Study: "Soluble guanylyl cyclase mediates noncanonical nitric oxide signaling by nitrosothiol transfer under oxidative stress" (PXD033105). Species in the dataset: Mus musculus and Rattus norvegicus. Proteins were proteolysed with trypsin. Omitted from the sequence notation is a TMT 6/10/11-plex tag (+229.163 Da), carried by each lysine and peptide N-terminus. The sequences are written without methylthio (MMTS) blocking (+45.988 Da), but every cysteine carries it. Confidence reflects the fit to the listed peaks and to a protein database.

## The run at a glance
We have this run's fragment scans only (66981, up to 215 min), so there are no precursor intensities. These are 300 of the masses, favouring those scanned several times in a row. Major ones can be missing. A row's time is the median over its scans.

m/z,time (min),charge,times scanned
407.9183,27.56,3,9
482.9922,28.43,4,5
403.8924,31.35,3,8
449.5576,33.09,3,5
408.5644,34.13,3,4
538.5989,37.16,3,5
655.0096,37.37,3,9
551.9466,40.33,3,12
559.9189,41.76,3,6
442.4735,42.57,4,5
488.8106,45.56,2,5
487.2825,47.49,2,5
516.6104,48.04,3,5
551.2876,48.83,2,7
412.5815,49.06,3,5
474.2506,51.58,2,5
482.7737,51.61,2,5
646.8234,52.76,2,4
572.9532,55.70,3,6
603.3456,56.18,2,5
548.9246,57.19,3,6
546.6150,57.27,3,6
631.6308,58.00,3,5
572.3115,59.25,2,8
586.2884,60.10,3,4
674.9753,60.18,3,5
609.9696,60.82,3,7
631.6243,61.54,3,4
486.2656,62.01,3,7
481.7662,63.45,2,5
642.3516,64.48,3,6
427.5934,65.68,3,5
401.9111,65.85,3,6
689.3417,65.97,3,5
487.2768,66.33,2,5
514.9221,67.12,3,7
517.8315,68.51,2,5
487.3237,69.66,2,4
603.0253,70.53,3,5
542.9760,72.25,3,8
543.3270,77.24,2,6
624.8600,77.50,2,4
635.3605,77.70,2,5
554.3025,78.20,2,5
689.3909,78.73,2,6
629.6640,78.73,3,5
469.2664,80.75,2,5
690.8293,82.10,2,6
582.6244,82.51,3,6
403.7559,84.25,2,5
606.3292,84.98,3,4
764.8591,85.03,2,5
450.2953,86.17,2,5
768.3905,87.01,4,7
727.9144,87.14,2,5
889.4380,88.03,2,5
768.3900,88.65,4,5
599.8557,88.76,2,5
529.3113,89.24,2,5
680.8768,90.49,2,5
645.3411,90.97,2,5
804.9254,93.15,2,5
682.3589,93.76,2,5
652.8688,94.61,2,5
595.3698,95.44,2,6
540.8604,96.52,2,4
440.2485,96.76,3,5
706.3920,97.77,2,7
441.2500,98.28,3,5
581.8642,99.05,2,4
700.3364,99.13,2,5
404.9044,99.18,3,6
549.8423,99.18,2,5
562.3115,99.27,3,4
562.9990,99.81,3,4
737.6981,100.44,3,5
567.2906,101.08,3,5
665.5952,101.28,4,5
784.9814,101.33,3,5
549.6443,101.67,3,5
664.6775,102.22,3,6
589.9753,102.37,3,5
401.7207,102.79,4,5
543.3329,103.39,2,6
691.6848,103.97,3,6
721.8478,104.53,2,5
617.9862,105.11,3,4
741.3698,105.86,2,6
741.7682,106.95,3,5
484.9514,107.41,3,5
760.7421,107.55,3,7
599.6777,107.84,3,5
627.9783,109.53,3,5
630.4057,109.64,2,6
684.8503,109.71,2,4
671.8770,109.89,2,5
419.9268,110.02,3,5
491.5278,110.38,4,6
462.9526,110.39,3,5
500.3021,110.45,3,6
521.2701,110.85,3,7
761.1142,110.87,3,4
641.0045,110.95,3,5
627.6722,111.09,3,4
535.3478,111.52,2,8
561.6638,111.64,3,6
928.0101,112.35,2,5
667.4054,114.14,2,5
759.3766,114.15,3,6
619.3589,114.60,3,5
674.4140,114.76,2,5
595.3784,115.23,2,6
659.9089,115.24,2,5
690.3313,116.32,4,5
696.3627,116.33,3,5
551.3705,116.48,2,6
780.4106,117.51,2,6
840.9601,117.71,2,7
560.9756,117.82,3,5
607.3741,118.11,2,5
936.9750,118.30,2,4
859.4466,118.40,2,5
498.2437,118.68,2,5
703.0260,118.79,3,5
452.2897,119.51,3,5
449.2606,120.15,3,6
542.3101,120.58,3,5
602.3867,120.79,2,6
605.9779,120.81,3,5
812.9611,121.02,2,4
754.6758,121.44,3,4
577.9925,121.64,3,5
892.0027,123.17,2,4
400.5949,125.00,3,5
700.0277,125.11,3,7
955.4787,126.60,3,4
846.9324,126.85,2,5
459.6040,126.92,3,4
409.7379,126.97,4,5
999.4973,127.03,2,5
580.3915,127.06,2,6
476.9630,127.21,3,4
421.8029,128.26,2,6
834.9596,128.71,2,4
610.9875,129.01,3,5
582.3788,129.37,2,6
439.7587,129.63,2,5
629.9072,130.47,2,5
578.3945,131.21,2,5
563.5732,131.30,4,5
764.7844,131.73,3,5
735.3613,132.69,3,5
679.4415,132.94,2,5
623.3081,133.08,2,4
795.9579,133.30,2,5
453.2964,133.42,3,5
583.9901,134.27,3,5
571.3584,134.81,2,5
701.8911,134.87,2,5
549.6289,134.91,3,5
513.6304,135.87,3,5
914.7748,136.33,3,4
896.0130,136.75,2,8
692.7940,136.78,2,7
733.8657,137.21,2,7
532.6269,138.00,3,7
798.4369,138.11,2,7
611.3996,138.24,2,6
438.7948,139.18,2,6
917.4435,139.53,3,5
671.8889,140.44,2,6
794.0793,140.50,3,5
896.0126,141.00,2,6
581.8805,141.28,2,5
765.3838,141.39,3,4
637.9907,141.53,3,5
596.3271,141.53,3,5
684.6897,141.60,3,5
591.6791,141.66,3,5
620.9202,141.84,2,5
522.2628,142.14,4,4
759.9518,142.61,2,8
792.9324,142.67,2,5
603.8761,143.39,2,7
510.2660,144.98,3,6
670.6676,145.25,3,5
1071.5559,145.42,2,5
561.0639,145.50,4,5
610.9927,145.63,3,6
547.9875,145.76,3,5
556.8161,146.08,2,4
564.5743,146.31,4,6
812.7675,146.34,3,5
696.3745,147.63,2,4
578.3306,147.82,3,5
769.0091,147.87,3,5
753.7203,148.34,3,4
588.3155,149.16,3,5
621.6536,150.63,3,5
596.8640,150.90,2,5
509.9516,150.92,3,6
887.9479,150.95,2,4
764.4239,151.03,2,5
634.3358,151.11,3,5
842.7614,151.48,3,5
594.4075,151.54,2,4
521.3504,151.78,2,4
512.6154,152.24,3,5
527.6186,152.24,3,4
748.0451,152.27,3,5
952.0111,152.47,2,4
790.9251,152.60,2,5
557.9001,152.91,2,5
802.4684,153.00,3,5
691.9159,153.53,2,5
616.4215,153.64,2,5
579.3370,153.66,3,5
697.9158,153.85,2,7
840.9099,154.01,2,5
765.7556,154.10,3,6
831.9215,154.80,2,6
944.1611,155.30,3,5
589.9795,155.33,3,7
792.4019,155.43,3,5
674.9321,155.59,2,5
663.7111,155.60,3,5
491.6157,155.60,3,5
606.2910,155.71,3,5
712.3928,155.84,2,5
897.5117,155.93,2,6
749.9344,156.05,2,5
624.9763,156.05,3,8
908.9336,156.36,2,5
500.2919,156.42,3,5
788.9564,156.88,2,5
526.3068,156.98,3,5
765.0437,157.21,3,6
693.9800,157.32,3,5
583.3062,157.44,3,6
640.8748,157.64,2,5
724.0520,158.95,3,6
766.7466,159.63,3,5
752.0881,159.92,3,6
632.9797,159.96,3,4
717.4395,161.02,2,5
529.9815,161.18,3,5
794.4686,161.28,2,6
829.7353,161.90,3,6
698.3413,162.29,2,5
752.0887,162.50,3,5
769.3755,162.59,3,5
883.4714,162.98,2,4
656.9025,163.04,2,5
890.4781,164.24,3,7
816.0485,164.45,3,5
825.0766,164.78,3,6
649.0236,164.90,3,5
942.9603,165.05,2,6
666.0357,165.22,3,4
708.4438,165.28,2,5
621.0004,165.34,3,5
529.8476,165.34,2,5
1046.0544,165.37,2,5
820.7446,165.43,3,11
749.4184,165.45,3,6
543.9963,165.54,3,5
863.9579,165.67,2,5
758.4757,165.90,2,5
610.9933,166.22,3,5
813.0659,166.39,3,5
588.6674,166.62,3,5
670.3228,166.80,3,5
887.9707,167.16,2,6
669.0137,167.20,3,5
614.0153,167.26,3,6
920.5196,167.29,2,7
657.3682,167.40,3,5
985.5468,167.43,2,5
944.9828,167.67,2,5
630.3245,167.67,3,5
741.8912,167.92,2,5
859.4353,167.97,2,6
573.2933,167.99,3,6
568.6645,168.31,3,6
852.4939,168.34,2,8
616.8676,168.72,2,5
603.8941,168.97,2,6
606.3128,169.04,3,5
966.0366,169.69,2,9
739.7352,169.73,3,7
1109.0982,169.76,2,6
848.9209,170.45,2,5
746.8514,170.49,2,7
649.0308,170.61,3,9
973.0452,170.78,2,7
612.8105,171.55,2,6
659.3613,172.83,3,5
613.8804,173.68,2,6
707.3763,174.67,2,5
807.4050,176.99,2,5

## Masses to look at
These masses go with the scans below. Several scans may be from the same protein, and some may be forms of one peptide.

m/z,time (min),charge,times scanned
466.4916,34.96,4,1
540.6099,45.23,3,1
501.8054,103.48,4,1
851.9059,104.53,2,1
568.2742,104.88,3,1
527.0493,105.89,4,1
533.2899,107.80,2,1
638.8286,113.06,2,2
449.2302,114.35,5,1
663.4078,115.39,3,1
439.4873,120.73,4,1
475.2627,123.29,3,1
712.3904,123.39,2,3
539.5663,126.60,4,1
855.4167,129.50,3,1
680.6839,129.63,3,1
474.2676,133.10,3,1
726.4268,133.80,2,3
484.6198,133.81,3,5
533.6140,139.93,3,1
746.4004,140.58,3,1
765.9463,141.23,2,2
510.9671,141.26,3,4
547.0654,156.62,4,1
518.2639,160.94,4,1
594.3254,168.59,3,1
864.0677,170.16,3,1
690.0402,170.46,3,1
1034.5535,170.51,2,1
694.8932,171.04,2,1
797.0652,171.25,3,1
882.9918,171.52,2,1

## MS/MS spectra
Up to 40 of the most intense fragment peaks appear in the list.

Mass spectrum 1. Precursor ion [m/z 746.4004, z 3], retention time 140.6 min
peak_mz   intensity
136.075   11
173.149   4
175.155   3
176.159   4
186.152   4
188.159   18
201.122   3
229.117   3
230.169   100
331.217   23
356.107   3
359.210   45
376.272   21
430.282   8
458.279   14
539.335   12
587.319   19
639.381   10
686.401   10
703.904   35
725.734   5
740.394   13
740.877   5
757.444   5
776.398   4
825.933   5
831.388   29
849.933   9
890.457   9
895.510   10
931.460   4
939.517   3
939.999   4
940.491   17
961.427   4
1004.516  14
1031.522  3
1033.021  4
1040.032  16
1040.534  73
Fragment ions: 136.075 [imm Y] | 201.122 [internal VE-CO] | 229.117 [internal VE] | 230.169 [intact tag] | 331.217 [a_1+] | 359.210 [b_1+] | 376.272 [y_1+] | 430.282 [a_2+] | 458.279 [b_2+] | 539.335 [y_2+] | 587.319 [b_3+] | 639.381 [y_6++] | 686.401 [y_3+] | 703.904 [y_7++] | 740.394 [prec-H2O+++] | 740.877 [b_8++] | 757.444 [y_4+] | 776.398 [b_9++] | 825.933 [y_9++] | 831.388 [b_5+] | 849.933 [b_10++] | 890.457 [y_10++] | 931.460 [b_11++] | 939.999 [y_11++]
First choice: EVEEDEYKAFYK
Estimated confidence: 0.99
Alternatives: n/a
Protein: Endoplasmin (Hsp90b1, Q66HD0, Rattus norvegicus)

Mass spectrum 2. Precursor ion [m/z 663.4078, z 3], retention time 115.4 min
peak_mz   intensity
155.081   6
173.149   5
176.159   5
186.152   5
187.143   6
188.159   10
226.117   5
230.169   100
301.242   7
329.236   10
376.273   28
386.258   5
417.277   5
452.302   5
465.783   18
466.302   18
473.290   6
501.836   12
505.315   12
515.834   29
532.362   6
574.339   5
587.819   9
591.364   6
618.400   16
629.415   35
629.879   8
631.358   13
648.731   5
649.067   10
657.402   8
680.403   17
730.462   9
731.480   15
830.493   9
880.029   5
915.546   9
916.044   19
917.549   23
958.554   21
Fragment ions: 155.081 [internal PG] | 230.169 [intact tag] | 301.242 [a_1+] | 329.236 [b_1+] | 376.273 [y_1+] | 386.258 [b_2+] | 466.302 [b_5++] | 473.290 [b_3+] | 515.834 [b_6++] | 532.362 [y_3+] | 574.339 [b_4+] | 629.415 [y_4+] | 629.879 [b_8++] | 657.402 [prec-H2O+++] | 680.403 [b_9++] | 730.462 [y_5+] | 830.493 [y_12++] | 958.554 [y_7+]
First choice: VGSTKVPMTPGVK
Estimated confidence: 0.99
Alternatives: n/a
Protein: Sarcoplasmic/endoplasmic reticulum calcium ATPase 2 (Atp2a2, P11507, Rattus norvegicus)

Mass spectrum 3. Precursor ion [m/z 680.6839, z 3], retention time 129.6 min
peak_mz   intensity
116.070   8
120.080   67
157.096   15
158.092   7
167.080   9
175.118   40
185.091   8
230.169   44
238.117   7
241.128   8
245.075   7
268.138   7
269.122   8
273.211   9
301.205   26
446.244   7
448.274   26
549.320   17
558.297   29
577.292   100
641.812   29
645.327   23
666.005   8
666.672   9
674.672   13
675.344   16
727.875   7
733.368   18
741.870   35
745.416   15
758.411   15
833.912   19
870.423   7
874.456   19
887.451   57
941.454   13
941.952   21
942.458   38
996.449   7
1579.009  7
Fragment ions: 120.080 [imm F] | 157.096 [internal SP-CO] | 158.092 [y_1-NH3+] | 167.080 [internal SP-H2O] | 175.118 [y_1+] | 185.091 [internal SP] | 230.169 [intact tag] | 245.075 [internal DE] | 273.211 [a_1+] | 301.205 [b_1+] | 446.244 [b_6++] | 448.274 [b_2+] | 549.320 [b_3+] | 558.297 [y_5+] | 577.292 [b_8++] | 641.812 [b_9++] | 645.327 [y_6+] | 674.672 [prec-H2O+++] | 741.870 [b_11++] | 745.416 [b_5-NH3+] | 758.411 [y_7+] | 833.912 [b_13++] | 870.423 [y_15++] | 874.456 [b_6-NH3+] | 887.451 [y_8+]
First choice: AFTGREFDELSPSAQR
Estimated confidence: 0.90
Alternatives: n/a
Protein: Sarcoplasmic/endoplasmic reticulum calcium ATPase 2 (Atp2a2, P11507, Rattus norvegicus)

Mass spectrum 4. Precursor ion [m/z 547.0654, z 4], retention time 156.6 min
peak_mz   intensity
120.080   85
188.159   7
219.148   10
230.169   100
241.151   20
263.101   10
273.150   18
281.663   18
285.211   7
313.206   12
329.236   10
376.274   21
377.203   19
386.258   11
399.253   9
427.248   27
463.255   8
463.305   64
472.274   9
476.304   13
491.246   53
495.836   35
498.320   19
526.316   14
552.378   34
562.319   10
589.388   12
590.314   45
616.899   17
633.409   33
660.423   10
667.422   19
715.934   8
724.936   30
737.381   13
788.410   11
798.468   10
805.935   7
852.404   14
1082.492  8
Fragment ions: 120.080 [imm F] | 230.169 [intact tag] | 263.101 [internal FD] | 376.274 [y_1+] | 377.203 [b_1+] | 427.248 [b_2-CH4SO+] | 463.255 [a_2+] | 463.305 [y_2+] | 491.246 [b_2+] | 495.836 [y_5++] | 526.316 [b_3-CH4SO+] | 552.378 [y_6++] | 562.319 [a_3+] | 590.314 [b_3+] | 616.899 [y_7++] | 633.409 [y_4+] | 667.422 [y_8++] | 715.934 [y_9-H2O++] | 724.936 [y_9++] | 737.381 [b_4+] | 788.410 [b_5-CH4SO+] | 798.468 [y_10++] | 852.404 [b_5+] | 1082.492 [b_7+]
First choice: M(ox)NVFDTELKGLSK
Estimated confidence: 0.99
Alternatives: n/a
Protein: Sarcoplasmic/endoplasmic reticulum calcium ATPase 2 (Atp2a2, P11507, Rattus norvegicus)

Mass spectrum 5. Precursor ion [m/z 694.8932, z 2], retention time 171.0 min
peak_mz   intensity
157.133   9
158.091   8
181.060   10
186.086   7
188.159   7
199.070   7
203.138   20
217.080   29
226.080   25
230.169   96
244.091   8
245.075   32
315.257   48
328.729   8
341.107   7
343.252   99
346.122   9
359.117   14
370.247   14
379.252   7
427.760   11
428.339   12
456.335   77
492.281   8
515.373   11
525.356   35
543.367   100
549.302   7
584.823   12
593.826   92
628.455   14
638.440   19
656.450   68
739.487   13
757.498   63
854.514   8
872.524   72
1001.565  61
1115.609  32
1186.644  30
Fragment ions: 158.091 [internal NA-CO] | 186.086 [internal NA] | 199.070 [internal TD-H2O] | 203.138 [y_2+] | 217.080 [internal TD] | 226.080 [internal EN-H2O] | 230.169 [intact tag] | 244.091 [internal EN] | 245.075 [internal DE] | 315.257 [a_1+] | 341.107 [internal DEN-H2O] | 343.252 [b_1+] | 346.122 [internal TDE] | 359.117 [internal DEN] | 428.339 [a_2+] | 456.335 [b_2+] | 515.373 [a_3+] | 525.356 [b_3-H2O+] | 543.367 [b_3+] | 628.455 [a_4+] | 638.440 [b_4-H2O+] | 656.450 [b_4+] | 739.487 [b_5-H2O+] | 757.498 [b_5+] | 854.514 [b_6-H2O+] | 872.524 [b_6+] | 1001.565 [b_7+] | 1115.609 [b_8+] | 1186.644 [b_9+]
First choice: LISLTDENALA
Estimated confidence: 0.99
Alternatives: n/a
Protein: Endoplasmin (Hsp90b1, Q66HD0, Rattus norvegicus)

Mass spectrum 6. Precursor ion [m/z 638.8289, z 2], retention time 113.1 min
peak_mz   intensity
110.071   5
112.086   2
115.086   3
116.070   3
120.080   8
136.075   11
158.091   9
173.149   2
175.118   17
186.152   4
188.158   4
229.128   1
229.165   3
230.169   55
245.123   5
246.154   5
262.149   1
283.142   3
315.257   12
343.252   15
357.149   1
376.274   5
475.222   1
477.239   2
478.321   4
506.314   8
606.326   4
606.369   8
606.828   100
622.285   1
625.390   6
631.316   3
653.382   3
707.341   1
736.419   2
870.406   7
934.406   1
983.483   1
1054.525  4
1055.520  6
Fragment ions: 112.086 [imm R-NH3] | 120.080 [imm F] | 136.075 [imm Y] | 158.091 [y_1-NH3+] | 175.118 [y_1+] | 230.169 [intact tag] | 245.123 [y_2-NH3+] | 262.149 [y_2+] | 315.257 [a_1+] | 343.252 [b_1+] | 477.239 [y_5+] | 478.321 [a_2+] | 506.314 [b_2+] | 606.828 [prec-CH4SO++] | 625.390 [a_3+] | 653.382 [b_3+] | 707.341 [y_7-CH4SO+] | 736.419 [b_4-CH4SO+] | 870.406 [y_8-CH4SO+] | 934.406 [y_8+]
First choice: IYFM(ox)AGSSR
Estimated confidence: 0.99
Alternatives: n/a
Protein: Endoplasmin (Hsp90b1, Q66HD0, Rattus norvegicus)

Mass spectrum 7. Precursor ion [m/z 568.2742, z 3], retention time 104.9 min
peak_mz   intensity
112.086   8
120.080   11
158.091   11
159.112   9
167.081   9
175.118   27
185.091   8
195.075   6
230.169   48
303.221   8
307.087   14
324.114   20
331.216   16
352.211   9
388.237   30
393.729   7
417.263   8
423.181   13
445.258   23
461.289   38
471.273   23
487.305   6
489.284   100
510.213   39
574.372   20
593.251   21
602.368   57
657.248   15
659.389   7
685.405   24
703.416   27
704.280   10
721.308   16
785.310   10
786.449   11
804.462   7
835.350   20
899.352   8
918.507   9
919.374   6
Fragment ions: 112.086 [imm R-NH3] | 158.091 [y_1-NH3+] | 175.118 [y_1+] | 230.169 [intact tag] | 303.221 [a_1+] | 307.087 [y_2-NH3+] | 324.114 [y_2+] | 331.216 [b_1+] | 388.237 [b_2+] | 423.181 [y_3+] | 461.289 [a_3+] | 471.273 [b_3-H2O+] | 489.284 [b_3+] | 510.213 [y_4+] | 574.372 [a_4+] | 593.251 [y_5-CH4SO+] | 602.368 [b_4+] | 657.248 [y_5+] | 685.405 [b_5-H2O+] | 703.416 [b_5+] | 721.308 [y_6-CH4SO+] | 785.310 [y_6+] | 786.449 [b_6-H2O+] | 804.462 [b_6+] | 835.350 [y_7-CH4SO+] | 899.352 [y_7+] | 918.507 [b_7+]
First choice: TGTLTTNQM(ox)SVCR
Estimated confidence: 0.99
Alternatives: n/a
Protein: Sarcoplasmic/endoplasmic reticulum calcium ATPase 2 (Atp2a2, P11507, Rattus norvegicus) (or a close relative)

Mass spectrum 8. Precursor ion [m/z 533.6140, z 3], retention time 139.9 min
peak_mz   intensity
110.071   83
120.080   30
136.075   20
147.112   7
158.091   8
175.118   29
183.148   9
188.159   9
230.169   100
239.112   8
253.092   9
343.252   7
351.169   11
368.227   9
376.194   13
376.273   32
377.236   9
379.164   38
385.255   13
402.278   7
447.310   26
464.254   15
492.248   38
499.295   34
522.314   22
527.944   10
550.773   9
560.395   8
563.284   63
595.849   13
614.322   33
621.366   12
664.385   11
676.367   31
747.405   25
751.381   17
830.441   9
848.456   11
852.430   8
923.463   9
Fragment ions: 110.071 [imm H] | 158.091 [y_1-NH3+] | 175.118 [y_1+] | 230.169 [intact tag] | 239.112 [internal TH] | 253.092 [internal HD] | 351.169 [a_1+] | 368.227 [y_3-NH3+] | 376.194 [y_6++] | 379.164 [b_1+] | 385.255 [y_3+] | 464.254 [a_2+] | 492.248 [b_2+] | 499.295 [y_4+] | 550.773 [b_8++] | 563.284 [b_3+] | 614.322 [y_5+] | 676.367 [b_4+] | 747.405 [b_5+] | 751.381 [y_6+] | 830.441 [b_6-H2O+] | 848.456 [b_6+] | 852.430 [y_7+] | 923.463 [y_8+]
First choice: CLALATHDNPLR
Estimated confidence: 0.99
Alternatives: n/a
Protein: Sarcoplasmic/endoplasmic reticulum calcium ATPase 2 (Atp2a2, P11507, Rattus norvegicus)

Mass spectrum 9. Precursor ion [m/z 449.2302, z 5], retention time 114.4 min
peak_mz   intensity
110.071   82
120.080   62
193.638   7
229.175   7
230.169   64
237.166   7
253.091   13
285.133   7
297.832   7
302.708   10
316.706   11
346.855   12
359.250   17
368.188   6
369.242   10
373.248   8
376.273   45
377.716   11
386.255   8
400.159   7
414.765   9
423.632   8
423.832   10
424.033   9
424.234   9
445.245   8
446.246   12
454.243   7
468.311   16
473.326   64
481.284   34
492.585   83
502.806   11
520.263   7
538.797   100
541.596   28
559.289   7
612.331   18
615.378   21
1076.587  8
Fragment ions: 110.071 [imm H] | 120.080 [imm F] | 193.638 [b_1++] | 230.169 [intact tag] | 237.166 [y_2++] | 253.091 [internal HD] | 285.133 [internal FH] | 316.706 [b_3++] | 359.250 [y_1-NH3+] | 373.248 [b_4++] | 376.273 [y_1+] | 400.159 [internal DFH] | 414.765 [b_5-H2O++] | 454.243 [b_9+++] | 468.311 [b_2-NH3+] | 473.326 [y_2+] | 481.284 [b_6++] | 492.585 [b_10+++] | 538.797 [b_7++] | 541.596 [b_11+++] | 612.331 [b_8++] | 615.378 [b_3-NH3+] | 1076.587 [b_7+]
First choice: RVFITDDFHDM(ox)M(ox)PK
Estimated confidence: 0.99
Alternatives: n/a
Protein: Endoplasmin (Hsp90b1, Q66HD0, Rattus norvegicus)

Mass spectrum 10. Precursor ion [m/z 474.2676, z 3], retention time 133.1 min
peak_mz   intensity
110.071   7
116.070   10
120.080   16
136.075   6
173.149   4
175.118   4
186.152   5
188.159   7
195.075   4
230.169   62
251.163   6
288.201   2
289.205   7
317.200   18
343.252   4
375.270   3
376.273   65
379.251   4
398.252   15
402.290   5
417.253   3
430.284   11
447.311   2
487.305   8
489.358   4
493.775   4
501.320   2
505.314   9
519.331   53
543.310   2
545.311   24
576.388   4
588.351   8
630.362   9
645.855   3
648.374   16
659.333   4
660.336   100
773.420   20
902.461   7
Fragment ions: -
First choice: not identified

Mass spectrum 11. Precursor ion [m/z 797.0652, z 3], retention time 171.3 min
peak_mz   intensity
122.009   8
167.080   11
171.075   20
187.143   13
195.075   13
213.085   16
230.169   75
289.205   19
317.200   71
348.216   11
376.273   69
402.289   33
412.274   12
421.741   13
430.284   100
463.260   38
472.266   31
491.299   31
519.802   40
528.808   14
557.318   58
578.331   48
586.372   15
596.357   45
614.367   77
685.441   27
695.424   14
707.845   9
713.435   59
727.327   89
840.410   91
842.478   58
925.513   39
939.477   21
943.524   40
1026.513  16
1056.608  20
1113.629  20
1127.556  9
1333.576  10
Fragment ions: 230.169 [intact tag] | 289.205 [a_1+] | 317.200 [b_1+] | 376.273 [y_1+] | 402.289 [a_2+] | 412.274 [b_2-H2O+] | 430.284 [b_2+] | 491.299 [y_2+] | 578.331 [y_3+] | 586.372 [a_4+] | 596.357 [b_4-H2O+] | 614.367 [b_4+] | 685.441 [a_5+] | 695.424 [b_5-H2O+] | 713.435 [b_5+] | 727.327 [y_4+] | 840.410 [y_5+] | 842.478 [b_6+] | 925.513 [b_7-H2O+] | 939.477 [y_6+] | 943.524 [b_7+] | 1026.513 [y_7+] | 1056.608 [b_8+] | 1113.629 [b_9+] | 1127.556 [y_8+] | 1333.576 [y_10+]
First choice: SLPSVETLGCTSVICSDK
Estimated confidence: 0.99
Alternatives: n/a
Protein: Sarcoplasmic/endoplasmic reticulum calcium ATPase 2 (Atp2a2, P11507, Rattus norvegicus) (or a close relative)

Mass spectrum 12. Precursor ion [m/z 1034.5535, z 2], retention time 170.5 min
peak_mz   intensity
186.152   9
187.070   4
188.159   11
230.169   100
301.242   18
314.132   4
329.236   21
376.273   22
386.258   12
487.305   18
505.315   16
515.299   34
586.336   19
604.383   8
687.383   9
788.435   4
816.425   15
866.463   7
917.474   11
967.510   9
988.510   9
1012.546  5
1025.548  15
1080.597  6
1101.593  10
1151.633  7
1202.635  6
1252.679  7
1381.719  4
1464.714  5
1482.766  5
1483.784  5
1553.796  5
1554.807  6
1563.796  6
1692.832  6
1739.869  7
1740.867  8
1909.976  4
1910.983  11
Fragment ions: 187.070 [internal GE] | 230.169 [intact tag] | 301.242 [a_1+] | 329.236 [b_1+] | 376.273 [y_1+] | 386.258 [b_2+] | 487.305 [a_3+] | 505.315 [y_2+] | 515.299 [b_3+] | 586.336 [b_4+] | 604.383 [y_3+] | 687.383 [b_5+] | 788.435 [a_6+] | 816.425 [b_6+] | 866.463 [y_5+] | 917.474 [b_7+] | 967.510 [y_6+] | 988.510 [b_8+] | 1025.548 [prec-H2O++] | 1080.597 [y_7+] | 1101.593 [b_9+] | 1151.633 [y_8+] | 1202.635 [b_10+] | 1252.679 [y_9+] | 1381.719 [y_10+] | 1464.714 [b_12+] | 1482.766 [y_11+] | 1553.796 [y_12+] | 1554.807 [y_12+ M+1] | 1563.796 [b_13+] | 1692.832 [b_14+] | 1739.869 [y_14+] | 1740.867 [y_14+ M+1]
First choice: VGEATETALTCLVEK
Estimated confidence: 0.99
Alternatives: n/a
Protein: Sarcoplasmic/endoplasmic reticulum calcium ATPase 2 (Atp2a2, P11507, Rattus norvegicus) (or a close relative)

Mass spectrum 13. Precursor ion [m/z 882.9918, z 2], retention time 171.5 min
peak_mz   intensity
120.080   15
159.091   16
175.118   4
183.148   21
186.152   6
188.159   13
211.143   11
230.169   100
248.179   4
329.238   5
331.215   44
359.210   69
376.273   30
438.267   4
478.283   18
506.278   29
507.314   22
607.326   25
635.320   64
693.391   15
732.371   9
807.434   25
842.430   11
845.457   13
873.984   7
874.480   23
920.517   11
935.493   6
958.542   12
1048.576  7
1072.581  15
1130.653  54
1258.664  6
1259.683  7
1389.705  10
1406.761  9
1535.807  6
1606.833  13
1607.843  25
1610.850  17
Fragment ions: 120.080 [imm F] | 159.091 [imm W] | 183.148 [internal PL-CO] | 211.143 [internal PL] | 230.169 [intact tag] | 331.215 [a_1+] | 359.210 [b_1+] | 376.273 [y_1+] | 438.267 [internal PLLN] | 478.283 [a_2+] | 506.278 [b_2+] | 507.314 [y_2+] | 607.326 [a_3+] | 635.320 [b_3+] | 693.391 [y_3+] | 732.371 [b_4+] | 807.434 [y_4+] | 845.457 [b_5+] | 873.984 [prec-H2O++] | 874.480 [prec-NH3++] | 920.517 [y_5+] | 958.542 [b_6+] | 1072.581 [b_7+] | 1130.653 [y_7+] | 1258.664 [b_8+] | 1259.683 [y_8+] | 1389.705 [b_9+] | 1406.761 [y_9+]
First choice: EFEPLLNWMK
Estimated confidence: 0.99
Alternatives: n/a
Protein: Endoplasmin (Hsp90b1, Q66HD0, Rattus norvegicus)

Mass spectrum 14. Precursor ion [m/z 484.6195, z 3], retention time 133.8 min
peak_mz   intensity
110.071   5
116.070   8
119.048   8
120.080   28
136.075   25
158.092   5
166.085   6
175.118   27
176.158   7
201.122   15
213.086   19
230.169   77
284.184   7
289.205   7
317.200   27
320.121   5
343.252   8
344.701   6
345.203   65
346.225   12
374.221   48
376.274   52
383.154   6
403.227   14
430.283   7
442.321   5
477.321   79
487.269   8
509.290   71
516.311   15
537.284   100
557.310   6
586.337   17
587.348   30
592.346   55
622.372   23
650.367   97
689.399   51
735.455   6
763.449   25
Fragment ions: 136.075 [imm Y] | 213.086 [internal PD] | 230.169 [intact tag] | 289.205 [a_1+] | 317.200 [b_1+] | 345.203 [y_4++] | 346.225 [a_2+] | 374.221 [b_2+] | 376.274 [y_1+] | 477.321 [y_2+] | 509.290 [a_3+] | 537.284 [b_3+] | 592.346 [y_3+] | 622.372 [a_4+] | 650.367 [b_4+] | 689.399 [y_4+] | 735.455 [a_5+] | 763.449 [b_5+]
First choice: SGYLLPDTK
Estimated confidence: 0.99
Alternatives: n/a
Protein: Endoplasmin (Hsp90b1, Q66HD0, Rattus norvegicus)

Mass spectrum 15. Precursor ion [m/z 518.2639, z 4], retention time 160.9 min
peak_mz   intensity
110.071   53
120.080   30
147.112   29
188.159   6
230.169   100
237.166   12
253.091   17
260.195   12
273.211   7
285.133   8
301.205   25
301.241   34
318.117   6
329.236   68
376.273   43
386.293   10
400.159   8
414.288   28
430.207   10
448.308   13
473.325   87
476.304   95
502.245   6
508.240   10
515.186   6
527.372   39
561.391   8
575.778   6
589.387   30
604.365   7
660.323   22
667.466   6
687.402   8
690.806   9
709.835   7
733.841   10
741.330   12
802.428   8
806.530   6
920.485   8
Compared with scan 9, the neutral mass is about 172.09 Da lighter. The peaks in common include that scan's y_1+, y_2+ and y_2++.
Fragment ions: 110.071 [imm H] | 120.080 [imm F] | 230.169 [intact tag] | 237.166 [y_2++] | 253.091 [internal HD] | 285.133 [internal FH] | 301.241 [a_1+] | 329.236 [b_1+] | 376.273 [y_1+] | 400.159 [internal DFH] | 448.308 [a_2+] | 473.325 [y_2+] | 476.304 [b_2+] | 502.245 [y_6++] | 515.186 [internal DDFH] | 561.391 [a_3+] | 575.778 [y_7++] | 589.387 [b_3+] | 604.365 [y_3+] | 660.323 [b_9++] | 687.402 [y_4-CH4SO+] | 690.806 [y_9++] | 733.841 [b_10++] | 741.330 [y_10++] | 802.428 [y_5-CH4SO+] | 920.485 [b_6+]
First choice: VFITDDFHDM(ox)MPK
Estimated confidence: 0.98
Alternatives: n/a
Protein: Endoplasmin (Hsp90b1, Q66HD0, Rattus norvegicus)

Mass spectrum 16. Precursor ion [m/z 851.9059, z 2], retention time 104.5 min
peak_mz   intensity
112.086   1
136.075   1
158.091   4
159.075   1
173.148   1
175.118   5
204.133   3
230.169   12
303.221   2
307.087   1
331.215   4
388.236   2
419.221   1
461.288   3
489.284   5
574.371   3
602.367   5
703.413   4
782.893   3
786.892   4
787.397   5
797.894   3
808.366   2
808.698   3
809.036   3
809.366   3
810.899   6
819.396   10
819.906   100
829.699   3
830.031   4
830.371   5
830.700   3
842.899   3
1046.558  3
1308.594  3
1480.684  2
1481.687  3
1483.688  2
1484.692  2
Same neutral mass as scan 7, in a different charge state and at about the same time. Shared peaks include scan 7's b_1+, b_2+, b_3+, b_4+, b_5+ and y_1+.
Fragment ions: 112.086 [imm R-NH3] | 158.091 [y_1-NH3+] | 175.118 [y_1+] | 230.169 [intact tag] | 303.221 [a_1+] | 307.087 [y_2-NH3+] | 331.215 [b_1+] | 388.236 [b_2+] | 461.288 [a_3+] | 489.284 [b_3+] | 574.371 [a_4+] | 602.367 [b_4+] | 703.413 [b_5+] | 819.906 [prec-CH4SO++] | 842.899 [prec-H2O++] | 1046.558 [b_8+] | 1308.594 [y_12-CH4SO+]
First choice: TGTLTTNQM(ox)SVCR
Estimated confidence: 0.99
Alternatives: n/a
Protein: Sarcoplasmic/endoplasmic reticulum calcium ATPase 2 (Atp2a2, P11507, Rattus norvegicus) (or a close relative)

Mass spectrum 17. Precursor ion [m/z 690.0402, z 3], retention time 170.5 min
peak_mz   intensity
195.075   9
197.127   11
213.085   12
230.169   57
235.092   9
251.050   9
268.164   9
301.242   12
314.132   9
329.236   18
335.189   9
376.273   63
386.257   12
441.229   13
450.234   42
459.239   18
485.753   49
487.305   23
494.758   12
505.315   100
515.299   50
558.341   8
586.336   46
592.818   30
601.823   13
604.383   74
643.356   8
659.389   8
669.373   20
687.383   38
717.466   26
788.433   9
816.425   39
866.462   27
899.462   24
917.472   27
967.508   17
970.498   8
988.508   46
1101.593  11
The same neutral mass as scan 12, at another charge and at about the same time. Recurring here: scan 12's b_7+, b_8+, b_9+, y_1+, y_2+, y_3+, y_5+ and y_6+.
Fragment ions: 230.169 [intact tag] | 251.050 [internal TC] | 301.242 [a_1+] | 329.236 [b_1+] | 376.273 [y_1+] | 386.257 [b_2+] | 487.305 [a_3+] | 505.315 [y_2+] | 515.299 [b_3+] | 558.341 [a_4+] | 586.336 [b_4+] | 604.383 [y_3+] | 659.389 [a_5+] | 669.373 [b_5-H2O+] | 687.383 [b_5+] | 717.466 [y_4+] | 788.433 [a_6+] | 816.425 [b_6+] | 866.462 [y_5+] | 899.462 [b_7-H2O+] | 917.472 [b_7+] | 967.508 [y_6+] | 970.498 [b_8-H2O+] | 988.508 [b_8+] | 1101.593 [b_9+]
First choice: VGEATETALTCLVEK
Estimated confidence: 0.99
Alternatives: n/a
Protein: Sarcoplasmic/endoplasmic reticulum calcium ATPase 2 (Atp2a2, P11507, Rattus norvegicus) (or a close relative)

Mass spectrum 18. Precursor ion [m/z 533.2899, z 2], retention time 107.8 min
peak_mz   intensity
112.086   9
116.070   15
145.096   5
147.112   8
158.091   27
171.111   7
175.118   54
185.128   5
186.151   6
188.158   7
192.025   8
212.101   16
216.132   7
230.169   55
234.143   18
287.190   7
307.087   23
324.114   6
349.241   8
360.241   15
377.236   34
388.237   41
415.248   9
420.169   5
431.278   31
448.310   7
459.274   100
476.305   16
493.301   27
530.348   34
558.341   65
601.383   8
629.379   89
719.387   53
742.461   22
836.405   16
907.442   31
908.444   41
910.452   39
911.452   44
Fragment ions: 112.086 [imm R-NH3] | 158.091 [y_1-NH3+] | 171.111 [internal AV] | 175.118 [y_1+] | 185.128 [internal AI] | 230.169 [intact tag] | 287.190 [b_1+] | 307.087 [y_2-NH3+] | 324.114 [y_2+] | 360.241 [a_2+] | 388.237 [b_2+] | 420.169 [y_3-NH3+] | 431.278 [a_3+] | 459.274 [b_3+] | 530.348 [a_4+] | 558.341 [b_4+] | 601.383 [a_5+] | 629.379 [b_5+] | 742.461 [b_6+]
First choice: GTAVAICR
Estimated confidence: 0.99
Alternatives: n/a
Protein: Sarcoplasmic/endoplasmic reticulum calcium ATPase 2 (Atp2a2, P11507, Rattus norvegicus) (or a close relative)

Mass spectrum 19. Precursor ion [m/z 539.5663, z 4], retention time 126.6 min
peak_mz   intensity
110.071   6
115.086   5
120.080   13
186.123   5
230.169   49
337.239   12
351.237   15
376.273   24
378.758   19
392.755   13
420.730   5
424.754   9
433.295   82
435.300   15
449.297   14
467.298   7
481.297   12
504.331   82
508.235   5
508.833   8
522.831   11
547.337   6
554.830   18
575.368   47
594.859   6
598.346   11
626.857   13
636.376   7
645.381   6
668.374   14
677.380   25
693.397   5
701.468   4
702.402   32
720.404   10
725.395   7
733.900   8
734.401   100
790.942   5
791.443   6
Fragment ions: 120.080 [imm F] | 230.169 [intact tag] | 351.237 [b_2++] | 376.273 [y_1+] | 424.754 [b_3++] | 433.295 [y_2+] | 481.297 [b_4++] | 504.331 [y_3+] | 554.830 [b_5++] | 575.368 [y_4+] | 598.346 [b_6++] | 626.857 [b_7++] | 668.374 [b_8-H2O++] | 677.380 [b_8++] | 701.468 [b_2+] | 725.395 [b_9-H2O++] | 734.401 [b_9++] | 790.942 [b_10++] | 791.443 [b_10++ M+1]
First choice: KNM(ox)LFSGTNIAAGK
Estimated confidence: 0.99
Alternatives: n/a
Protein: Sarcoplasmic/endoplasmic reticulum calcium ATPase 2 (Atp2a2, P11507, Rattus norvegicus) (or a close relative)

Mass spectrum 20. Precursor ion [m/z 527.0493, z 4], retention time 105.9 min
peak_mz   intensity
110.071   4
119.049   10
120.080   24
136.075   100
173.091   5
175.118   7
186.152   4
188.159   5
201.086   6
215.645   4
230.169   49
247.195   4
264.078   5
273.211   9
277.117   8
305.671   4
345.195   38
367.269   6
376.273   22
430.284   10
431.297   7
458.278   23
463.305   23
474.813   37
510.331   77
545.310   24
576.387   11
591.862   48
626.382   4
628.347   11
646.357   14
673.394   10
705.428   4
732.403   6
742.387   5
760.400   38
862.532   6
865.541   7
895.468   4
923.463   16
Fragment ions: 136.075 [imm Y] | 230.169 [intact tag] | 345.195 [b_1+] | 367.269 [y_2++] | 376.273 [y_1+] | 430.284 [a_2+] | 431.297 [y_3++] | 458.278 [b_2+] | 474.813 [y_4++] | 510.331 [y_5++] | 545.310 [b_3+] | 591.862 [y_6++] | 628.347 [b_4-H2O+] | 646.357 [b_4+] | 673.394 [y_7++] | 732.403 [a_5+] | 742.387 [b_5-H2O+] | 760.400 [b_5+] | 895.468 [a_6+] | 923.463 [b_6+]
First choice: DISTNYYASQKK
Estimated confidence: 0.99
Alternatives: n/a
Protein: Endoplasmin (Hsp90b1, Q66HD0, Rattus norvegicus)

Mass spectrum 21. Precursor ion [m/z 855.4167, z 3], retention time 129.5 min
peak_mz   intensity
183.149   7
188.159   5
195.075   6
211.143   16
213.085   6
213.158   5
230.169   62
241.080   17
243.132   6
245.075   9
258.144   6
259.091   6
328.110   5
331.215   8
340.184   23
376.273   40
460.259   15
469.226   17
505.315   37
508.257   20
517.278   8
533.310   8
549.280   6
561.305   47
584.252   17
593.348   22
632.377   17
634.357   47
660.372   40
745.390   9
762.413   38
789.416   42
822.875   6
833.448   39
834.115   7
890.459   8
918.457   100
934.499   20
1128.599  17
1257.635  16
Fragment ions: 183.149 [internal PL-CO] | 211.143 [internal PL] | 230.169 [intact tag] | 241.080 [internal EE-H2O] | 243.132 [internal LE] | 245.075 [internal ED] | 259.091 [internal EE] | 331.215 [b_1+] | 340.184 [internal EPL] | 376.273 [y_1+] | 460.259 [b_2+] | 469.226 [internal EEPL] | 505.315 [y_2+] | 533.310 [a_3+] | 561.305 [b_3+] | 584.252 [internal PLEED] | 632.377 [a_4+] | 634.357 [y_3+] | 660.372 [b_4+] | 745.390 [y_4-NH3+] | 762.413 [y_4+] | 789.416 [b_5+] | 833.448 [y_5+] | 890.459 [a_6+] | 918.457 [b_6+] | 934.499 [y_6+] | 1128.599 [b_8+] | 1257.635 [b_9+]
First choice: TETVEEPLEEDETAQEEK
Estimated confidence: 0.99
Alternatives: n/a
Protein: Endoplasmin (Hsp90b1, Q66HD0, Rattus norvegicus)

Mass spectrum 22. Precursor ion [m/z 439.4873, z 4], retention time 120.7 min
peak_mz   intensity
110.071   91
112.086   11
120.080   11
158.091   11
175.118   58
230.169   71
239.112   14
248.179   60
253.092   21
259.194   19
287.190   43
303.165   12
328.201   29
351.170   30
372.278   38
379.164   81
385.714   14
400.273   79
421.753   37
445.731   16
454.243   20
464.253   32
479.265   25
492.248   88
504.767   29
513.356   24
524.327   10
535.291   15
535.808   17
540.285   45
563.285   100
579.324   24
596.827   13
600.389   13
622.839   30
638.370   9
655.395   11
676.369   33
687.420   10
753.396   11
Compared with scan 8, this peptide measures about 156.10 Da heavier. The peaks in common include scan 8's b_1+, b_2+, b_3+, b_4+ and y_1+. Shifted by that mass, divided by the ion's charge: that scan's y_4+ to 655.395 (y_5+ here), y_6++ to 454.243 (y_7++ here).
Fragment ions: 110.071 [imm H] | 112.086 [imm R-NH3] | 158.091 [y_1-NH3+] | 175.118 [y_1+] | 230.169 [intact tag] | 239.112 [internal TH] | 253.092 [internal HD] | 303.165 [y_7+++] | 328.201 [y_5++] | 351.170 [a_1+] | 379.164 [b_1+] | 385.714 [y_6++] | 445.731 [y_7-NH3++] | 454.243 [y_7++] | 464.253 [a_2+] | 492.248 [b_2+] | 504.767 [y_8++] | 524.327 [y_4-NH3+] | 535.291 [a_3+] | 540.285 [y_9++] | 563.285 [b_3+] | 596.827 [y_10++] | 638.370 [y_5-NH3+] | 655.395 [y_5+] | 676.369 [b_4+] | 753.396 [y_6-NH3+]
First choice: CLALATHDNPLRR
Estimated confidence: 0.99
Alternatives: n/a
Protein: Sarcoplasmic/endoplasmic reticulum calcium ATPase 2 (Atp2a2, P11507, Rattus norvegicus)

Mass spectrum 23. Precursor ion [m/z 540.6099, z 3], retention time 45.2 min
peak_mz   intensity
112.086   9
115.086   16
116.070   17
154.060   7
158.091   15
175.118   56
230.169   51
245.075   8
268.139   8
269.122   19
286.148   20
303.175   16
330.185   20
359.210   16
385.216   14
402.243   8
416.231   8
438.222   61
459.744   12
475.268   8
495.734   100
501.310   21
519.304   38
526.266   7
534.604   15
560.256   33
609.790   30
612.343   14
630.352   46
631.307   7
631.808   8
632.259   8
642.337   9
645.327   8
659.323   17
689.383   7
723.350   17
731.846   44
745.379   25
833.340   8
Fragment ions: 112.086 [imm R-NH3] | 158.091 [y_1-NH3+] | 175.118 [y_1+] | 230.169 [intact tag] | 245.075 [internal DE] | 286.148 [y_2-NH3+] | 303.175 [y_2+] | 330.185 [b_4++] | 359.210 [b_1+] | 385.216 [y_3-NH3+] | 402.243 [y_3+] | 416.231 [b_2+] | 438.222 [b_6++] | 475.268 [a_3+] | 495.734 [b_7++] | 501.310 [y_4+] | 534.604 [prec-H2O+++] | 560.256 [b_8++] | 609.790 [b_9++] | 612.343 [y_5-H2O+] | 630.352 [y_5+] | 631.307 [y_11++] | 631.808 [y_11++ M+1] | 642.337 [b_4-NH3+] | 659.323 [b_10++] | 723.350 [b_11++] | 745.379 [y_6+]
First choice: EGSRTDDEVVQR
Estimated confidence: 0.99
Alternatives: n/a
Protein: Endoplasmin (Hsp90b1, Q66HD0, Rattus norvegicus)

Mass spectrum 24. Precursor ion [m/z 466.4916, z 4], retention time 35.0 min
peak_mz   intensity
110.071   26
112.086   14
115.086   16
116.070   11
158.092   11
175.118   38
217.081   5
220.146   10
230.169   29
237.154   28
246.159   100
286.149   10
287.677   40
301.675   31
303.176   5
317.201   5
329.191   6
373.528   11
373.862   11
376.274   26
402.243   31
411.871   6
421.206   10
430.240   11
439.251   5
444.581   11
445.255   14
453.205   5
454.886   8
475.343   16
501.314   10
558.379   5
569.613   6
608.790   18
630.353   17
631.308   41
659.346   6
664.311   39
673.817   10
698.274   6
Relative to scan 23, the neutral mass is about 243.13 Da heavier. Shared peaks include scan 23's y_1+, y_2+, y_3+, y_4+, y_5+ and y_11++.
Fragment ions: 112.086 [imm R-NH3] | 158.092 [y_1-NH3+] | 175.118 [y_1+] | 230.169 [intact tag] | 237.154 [b_2++] | 286.149 [y_2-NH3+] | 301.675 [b_3++] | 303.176 [y_2+] | 317.201 [b_1+] | 373.528 [b_8+++] | 373.862 [b_8+++ M+1] | 402.243 [y_3+] | 411.871 [b_9+++] | 421.206 [y_11+++] | 454.886 [b_10+++] | 501.314 [y_4+] | 608.790 [b_9-NH3++] | 630.353 [y_5+] | 631.308 [y_11++]
First choice: SREGSRTDDEVVQR
Estimated confidence: 0.99
Alternatives: n/a
Protein: Endoplasmin (Hsp90b1, Q66HD0, Rattus norvegicus)

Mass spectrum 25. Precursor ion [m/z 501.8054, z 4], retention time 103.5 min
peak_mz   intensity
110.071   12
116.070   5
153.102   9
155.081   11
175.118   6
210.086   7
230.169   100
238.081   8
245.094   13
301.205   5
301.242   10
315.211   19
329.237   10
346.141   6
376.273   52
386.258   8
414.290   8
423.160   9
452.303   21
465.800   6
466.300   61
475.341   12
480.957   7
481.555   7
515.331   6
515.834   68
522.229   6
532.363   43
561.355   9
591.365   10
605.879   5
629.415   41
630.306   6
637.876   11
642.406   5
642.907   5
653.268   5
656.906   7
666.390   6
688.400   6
Against scan 2, the neutral mass is about 15.99 Da heavier. Shared peaks include scan 2's b_1+, b_2+, b_5++, b_6++, y_1+, y_3+ and y_4+. Shifted by that mass, divided by the ion's charge: that scan's b_8++ to 637.876, b_9++ to 688.400.
Fragment ions: 155.081 [internal PG] | 230.169 [intact tag] | 245.094 [internal PM(ox)] | 301.242 [a_1+] | 315.211 [y_4++] | 329.237 [b_1+] | 346.141 [internal PM(ox)T] | 376.273 [y_1+] | 386.258 [b_2+] | 466.300 [b_5++] | 475.341 [y_2+] | 515.331 [y_3-NH3+] | 515.834 [b_6++] | 532.363 [y_3+] | 629.415 [y_4+] | 637.876 [b_8++] | 688.400 [b_9++]
First choice: VGSTKVPM(ox)TPGVK
Estimated confidence: 0.99
Alternatives: n/a
Protein: Sarcoplasmic/endoplasmic reticulum calcium ATPase 2 (Atp2a2, P11507, Rattus norvegicus)

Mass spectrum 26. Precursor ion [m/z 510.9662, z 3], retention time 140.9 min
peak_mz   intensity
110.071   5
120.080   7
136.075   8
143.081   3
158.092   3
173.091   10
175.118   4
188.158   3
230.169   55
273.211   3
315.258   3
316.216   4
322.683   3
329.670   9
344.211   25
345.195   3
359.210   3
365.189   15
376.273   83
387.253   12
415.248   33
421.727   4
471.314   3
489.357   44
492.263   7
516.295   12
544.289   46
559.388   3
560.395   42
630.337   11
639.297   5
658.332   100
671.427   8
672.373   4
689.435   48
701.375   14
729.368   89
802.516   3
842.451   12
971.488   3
Fragment ions: 230.169 [intact tag] | 316.216 [a_1+] | 344.211 [b_1+] | 376.273 [y_1+] | 387.253 [a_2+] | 415.248 [b_2+] | 489.357 [y_2+] | 516.295 [a_3+] | 544.289 [b_3+] | 560.395 [y_3+] | 630.337 [a_4+] | 658.332 [b_4+] | 671.427 [y_4-H2O+] | 689.435 [y_4+] | 701.375 [a_5+] | 729.368 [b_5+] | 802.516 [y_5+] | 842.451 [b_6+] | 971.488 [b_7+]
First choice: NAENAIEALK
Estimated confidence: 0.99
Alternatives: n/a
Protein: Sarcoplasmic/endoplasmic reticulum calcium ATPase 2 (Atp2a2, P11507, Rattus norvegicus) (or a close relative)

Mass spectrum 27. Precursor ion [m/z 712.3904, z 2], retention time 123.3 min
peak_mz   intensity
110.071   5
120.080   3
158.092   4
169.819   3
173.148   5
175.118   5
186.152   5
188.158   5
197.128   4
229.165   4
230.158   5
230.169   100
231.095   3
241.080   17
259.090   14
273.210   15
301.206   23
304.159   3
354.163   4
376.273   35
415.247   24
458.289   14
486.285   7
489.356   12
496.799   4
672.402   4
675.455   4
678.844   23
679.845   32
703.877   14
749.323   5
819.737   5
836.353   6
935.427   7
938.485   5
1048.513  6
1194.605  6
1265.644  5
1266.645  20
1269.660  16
Fragment ions: 230.169 [intact tag] | 273.210 [a_1+] | 301.206 [b_1+] | 376.273 [y_1+] | 415.247 [b_2+] | 458.289 [a_3+] | 486.285 [b_3+] | 489.356 [y_2+] | 675.455 [y_4+] | 703.877 [prec-NH3++] | 749.323 [b_5+] | 836.353 [b_6+] | 935.427 [b_7+] | 938.485 [y_6+] | 1048.513 [b_8+]
First choice: ANACNSVIK
Estimated confidence: 0.99
Alternatives: n/a
Protein: Sarcoplasmic/endoplasmic reticulum calcium ATPase 2 (Atp2a2, P11507, Rattus norvegicus)

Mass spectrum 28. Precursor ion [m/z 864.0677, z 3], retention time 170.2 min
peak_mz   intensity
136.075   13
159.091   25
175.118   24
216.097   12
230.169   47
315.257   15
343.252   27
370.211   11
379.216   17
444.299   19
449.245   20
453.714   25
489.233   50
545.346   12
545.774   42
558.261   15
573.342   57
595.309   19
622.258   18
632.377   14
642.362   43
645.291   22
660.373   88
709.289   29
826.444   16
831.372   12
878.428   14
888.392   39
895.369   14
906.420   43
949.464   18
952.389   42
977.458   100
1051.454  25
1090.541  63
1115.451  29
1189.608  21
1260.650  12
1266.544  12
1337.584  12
Fragment ions: 136.075 [imm Y] | 159.091 [imm W] | 175.118 [y_1+] | 216.097 [internal SQ] | 230.169 [intact tag] | 315.257 [a_1+] | 343.252 [b_1+] | 444.299 [b_2+] | 545.346 [a_3+] | 558.261 [y_5-CH4SO+] | 573.342 [b_3+] | 622.258 [y_5+] | 632.377 [a_4+] | 642.362 [b_4-H2O+] | 645.291 [y_6-CH4SO+] | 660.373 [b_4+] | 709.289 [y_6+] | 831.372 [y_7-CH4SO+] | 878.428 [a_6+] | 888.392 [y_8-CH4SO+] | 895.369 [y_7+] | 906.420 [b_6+] | 949.464 [a_7+] | 952.389 [y_8+] | 977.458 [b_7+] | 1051.454 [y_9-CH4SO+] | 1090.541 [b_8+] | 1115.451 [y_9+] | 1189.608 [b_9+] | 1260.650 [b_10+] | 1266.544 [y_11-CH4SO+] | 1337.584 [y_12-CH4SO+]
First choice: LTESPCALVASQYGWSGNM(ox)ER
Estimated confidence: 0.99
Alternatives: n/a
Protein: Endoplasmin (Hsp90b1, Q66HD0, Rattus norvegicus)

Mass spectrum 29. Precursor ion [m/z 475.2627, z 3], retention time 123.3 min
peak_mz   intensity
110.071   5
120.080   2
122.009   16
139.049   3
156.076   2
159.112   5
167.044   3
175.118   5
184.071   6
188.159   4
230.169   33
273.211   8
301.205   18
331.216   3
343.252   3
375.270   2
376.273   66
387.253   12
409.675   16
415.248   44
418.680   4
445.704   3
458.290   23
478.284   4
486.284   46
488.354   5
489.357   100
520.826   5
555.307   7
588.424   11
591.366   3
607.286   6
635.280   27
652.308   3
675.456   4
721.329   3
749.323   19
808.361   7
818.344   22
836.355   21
Same neutral mass as scan 27, at another charge and at about the same time. The peaks in common include scan 27's b_1+, b_2+, b_3+, b_5+, b_6+, y_1+, y_2+ and y_4+.
Fragment ions: 230.169 [intact tag] | 273.211 [a_1+] | 301.205 [b_1+] | 376.273 [y_1+] | 387.253 [a_2+] | 415.248 [b_2+] | 458.290 [a_3+] | 486.284 [b_3+] | 489.357 [y_2+] | 588.424 [y_3+] | 607.286 [a_4+] | 635.280 [b_4+] | 675.456 [y_4+] | 721.329 [a_5+] | 749.323 [b_5+] | 808.361 [a_6+] | 818.344 [b_6-H2O+] | 836.355 [b_6+]
First choice: ANACNSVIK
Estimated confidence: 0.99
Alternatives: n/a
Protein: Sarcoplasmic/endoplasmic reticulum calcium ATPase 2 (Atp2a2, P11507, Rattus norvegicus)

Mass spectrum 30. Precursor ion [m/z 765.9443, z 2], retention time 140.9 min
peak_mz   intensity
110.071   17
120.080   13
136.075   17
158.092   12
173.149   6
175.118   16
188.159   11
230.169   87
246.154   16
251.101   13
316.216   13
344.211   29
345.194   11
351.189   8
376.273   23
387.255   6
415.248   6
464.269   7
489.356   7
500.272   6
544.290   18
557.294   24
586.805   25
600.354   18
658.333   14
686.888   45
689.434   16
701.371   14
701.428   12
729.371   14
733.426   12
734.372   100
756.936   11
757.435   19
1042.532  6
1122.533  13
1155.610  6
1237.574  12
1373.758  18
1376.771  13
Same neutral mass as scan 26, in a different charge state and at about the same time. Shared peaks include that scan's b_1+, b_2+, b_3+, b_4+, b_5+, y_1+, y_2+ and y_4+.
Fragment ions: 230.169 [intact tag] | 316.216 [a_1+] | 344.211 [b_1+] | 376.273 [y_1+] | 387.255 [a_2+] | 415.248 [b_2+] | 489.356 [y_2+] | 544.290 [b_3+] | 658.333 [b_4+] | 689.434 [y_4+] | 701.371 [a_5+] | 729.371 [b_5+] | 756.936 [prec-H2O++] | 757.435 [prec-NH3++] | 1042.532 [b_8+] | 1155.610 [b_9+]
First choice: NAENAIEALK
Estimated confidence: 0.99
Alternatives: n/a
Protein: Sarcoplasmic/endoplasmic reticulum calcium ATPase 2 (Atp2a2, P11507, Rattus norvegicus) (or a close relative)

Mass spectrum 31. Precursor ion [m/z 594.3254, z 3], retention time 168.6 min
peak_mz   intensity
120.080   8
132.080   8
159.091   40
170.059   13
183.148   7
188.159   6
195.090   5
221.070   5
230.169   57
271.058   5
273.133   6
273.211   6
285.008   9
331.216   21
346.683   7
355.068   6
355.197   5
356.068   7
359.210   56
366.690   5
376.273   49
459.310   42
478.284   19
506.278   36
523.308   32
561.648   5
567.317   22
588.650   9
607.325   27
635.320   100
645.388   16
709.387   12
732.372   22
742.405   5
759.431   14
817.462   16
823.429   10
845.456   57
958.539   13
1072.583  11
Compared with scan 13, the neutral mass is about 15.99 Da heavier. Recurring here: that scan's b_1+, b_2+, b_3+, b_4+, b_5+, b_6+, b_7+ and y_1+. Shifted by that mass: that scan's y_2+ to 523.308, y_3+ to 709.387, y_4+ to 823.429.
Fragment ions: 120.080 [imm F] | 159.091 [imm W] | 230.169 [intact tag] | 331.216 [a_1+] | 346.683 [y_3-NH3++] | 355.197 [y_3++] | 359.210 [b_1+] | 376.273 [y_1+] | 459.310 [y_2-CH4SO+] | 478.284 [a_2+] | 506.278 [b_2+] | 523.308 [y_2+] | 588.650 [prec-NH3+++] | 607.325 [a_3+] | 635.320 [b_3+] | 645.388 [y_3-CH4SO+] | 709.387 [y_3+] | 732.372 [b_4+] | 759.431 [y_4-CH4SO+] | 817.462 [a_5+] | 823.429 [y_4+] | 845.456 [b_5+] | 958.539 [b_6+] | 1072.583 [b_7+]
First choice: EFEPLLNWM(ox)K
Estimated confidence: 0.99
Alternatives: n/a
Protein: Endoplasmin (Hsp90b1, Q66HD0, Rattus norvegicus)

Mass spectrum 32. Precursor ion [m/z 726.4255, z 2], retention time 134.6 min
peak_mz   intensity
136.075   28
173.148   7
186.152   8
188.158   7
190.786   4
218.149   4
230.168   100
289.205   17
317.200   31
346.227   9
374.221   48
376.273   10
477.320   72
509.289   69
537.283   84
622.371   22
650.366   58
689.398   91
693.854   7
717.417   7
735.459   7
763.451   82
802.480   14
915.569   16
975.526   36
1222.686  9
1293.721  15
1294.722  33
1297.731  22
The same neutral mass as scan 14, in a different charge state. Recurring here: scan 14's b_1+, b_2+, b_3+, b_4+, b_5+, y_1+, y_2+ and y_4+.
Fragment ions: 136.075 [imm Y] | 230.168 [intact tag] | 289.205 [a_1+] | 317.200 [b_1+] | 346.227 [a_2+] | 374.221 [b_2+] | 376.273 [y_1+] | 477.320 [y_2+] | 509.289 [a_3+] | 537.283 [b_3+] | 622.371 [a_4+] | 650.366 [b_4+] | 689.398 [y_4+] | 717.417 [prec-H2O++] | 735.459 [a_5+] | 763.451 [b_5+] | 802.480 [y_5+] | 915.569 [y_6+] | 975.526 [b_7+]
First choice: SGYLLPDTK
Estimated confidence: 0.99
Alternatives: n/a
Protein: Endoplasmin (Hsp90b1, Q66HD0, Rattus norvegicus)

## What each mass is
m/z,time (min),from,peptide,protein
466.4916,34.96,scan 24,SREGSRTDDEVVQR,Hsp90b1
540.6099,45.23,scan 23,EGSRTDDEVVQR,Hsp90b1
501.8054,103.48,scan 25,VGSTKVPM(ox)TPGVK,Atp2a2
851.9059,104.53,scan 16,TGTLTTNQM(ox)SVCR,Atp2a2 (or a close relative)
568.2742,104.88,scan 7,TGTLTTNQM(ox)SVCR,Atp2a2 (or a close relative)
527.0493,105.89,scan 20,DISTNYYASQKK,Hsp90b1
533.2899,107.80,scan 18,GTAVAICR,Atp2a2 (or a close relative)
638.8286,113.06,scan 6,IYFM(ox)AGSSR,Hsp90b1
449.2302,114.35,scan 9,RVFITDDFHDM(ox)M(ox)PK,Hsp90b1
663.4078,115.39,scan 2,VGSTKVPMTPGVK,Atp2a2
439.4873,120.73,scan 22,CLALATHDNPLRR,Atp2a2
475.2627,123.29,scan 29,ANACNSVIK,Atp2a2
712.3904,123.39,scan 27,ANACNSVIK,Atp2a2
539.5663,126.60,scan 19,KNM(ox)LFSGTNIAAGK,Atp2a2 (or a close relative)
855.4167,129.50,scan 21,TETVEEPLEEDETAQEEK,Hsp90b1
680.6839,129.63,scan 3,AFTGREFDELSPSAQR,Atp2a2
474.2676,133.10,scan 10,not assigned,-
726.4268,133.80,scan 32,SGYLLPDTK,Hsp90b1
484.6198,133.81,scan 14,SGYLLPDTK,Hsp90b1
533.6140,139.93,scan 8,CLALATHDNPLR,Atp2a2
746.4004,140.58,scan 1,EVEEDEYKAFYK,Hsp90b1
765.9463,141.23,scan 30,NAENAIEALK,Atp2a2 (or a close relative)
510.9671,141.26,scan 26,NAENAIEALK,Atp2a2 (or a close relative)
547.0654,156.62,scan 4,M(ox)NVFDTELKGLSK,Atp2a2
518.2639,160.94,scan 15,VFITDDFHDM(ox)MPK,Hsp90b1
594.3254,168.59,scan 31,EFEPLLNWM(ox)K,Hsp90b1
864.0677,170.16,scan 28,LTESPCALVASQYGWSGNM(ox)ER,Hsp90b1
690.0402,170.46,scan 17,VGEATETALTCLVEK,Atp2a2 (or a close relative)
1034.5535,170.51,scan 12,VGEATETALTCLVEK,Atp2a2 (or a close relative)
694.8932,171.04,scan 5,LISLTDENALA,Hsp90b1
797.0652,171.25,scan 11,SLPSVETLGCTSVICSDK,Atp2a2 (or a close relative)
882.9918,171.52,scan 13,EFEPLLNWMK,Hsp90b1

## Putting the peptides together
- Scans 1, 5, 6, 9, 13, 14, 15, 20, 21, 23, 24, 28, 31 and 32: 12 peptides of Endoplasmin (Hsp90b1, Q66HD0, Rattus norvegicus). These scans cover residues 38-51, 117-127, 286-303, 349-360, 415-428, 538-546, 614-623, 640-660, 672-683 and 725-733 of its 804 residues.
- Scans 2, 3, 4, 7, 8, 11, 12, 16, 17, 18, 19, 22, 25, 26, 27, 29 and 30: 12 peptides of Sarcoplasmic/endoplasmic reticulum calcium ATPase 2 (Atp2a2, P11507, Rattus norvegicus). These scans cover residues 111-120, 205-218, 335-365, 437-464, 468-476, 529-541, 560-572, 629-636 and 651-666 of its 1043 residues. 6 of the peptides could also come from a close relative.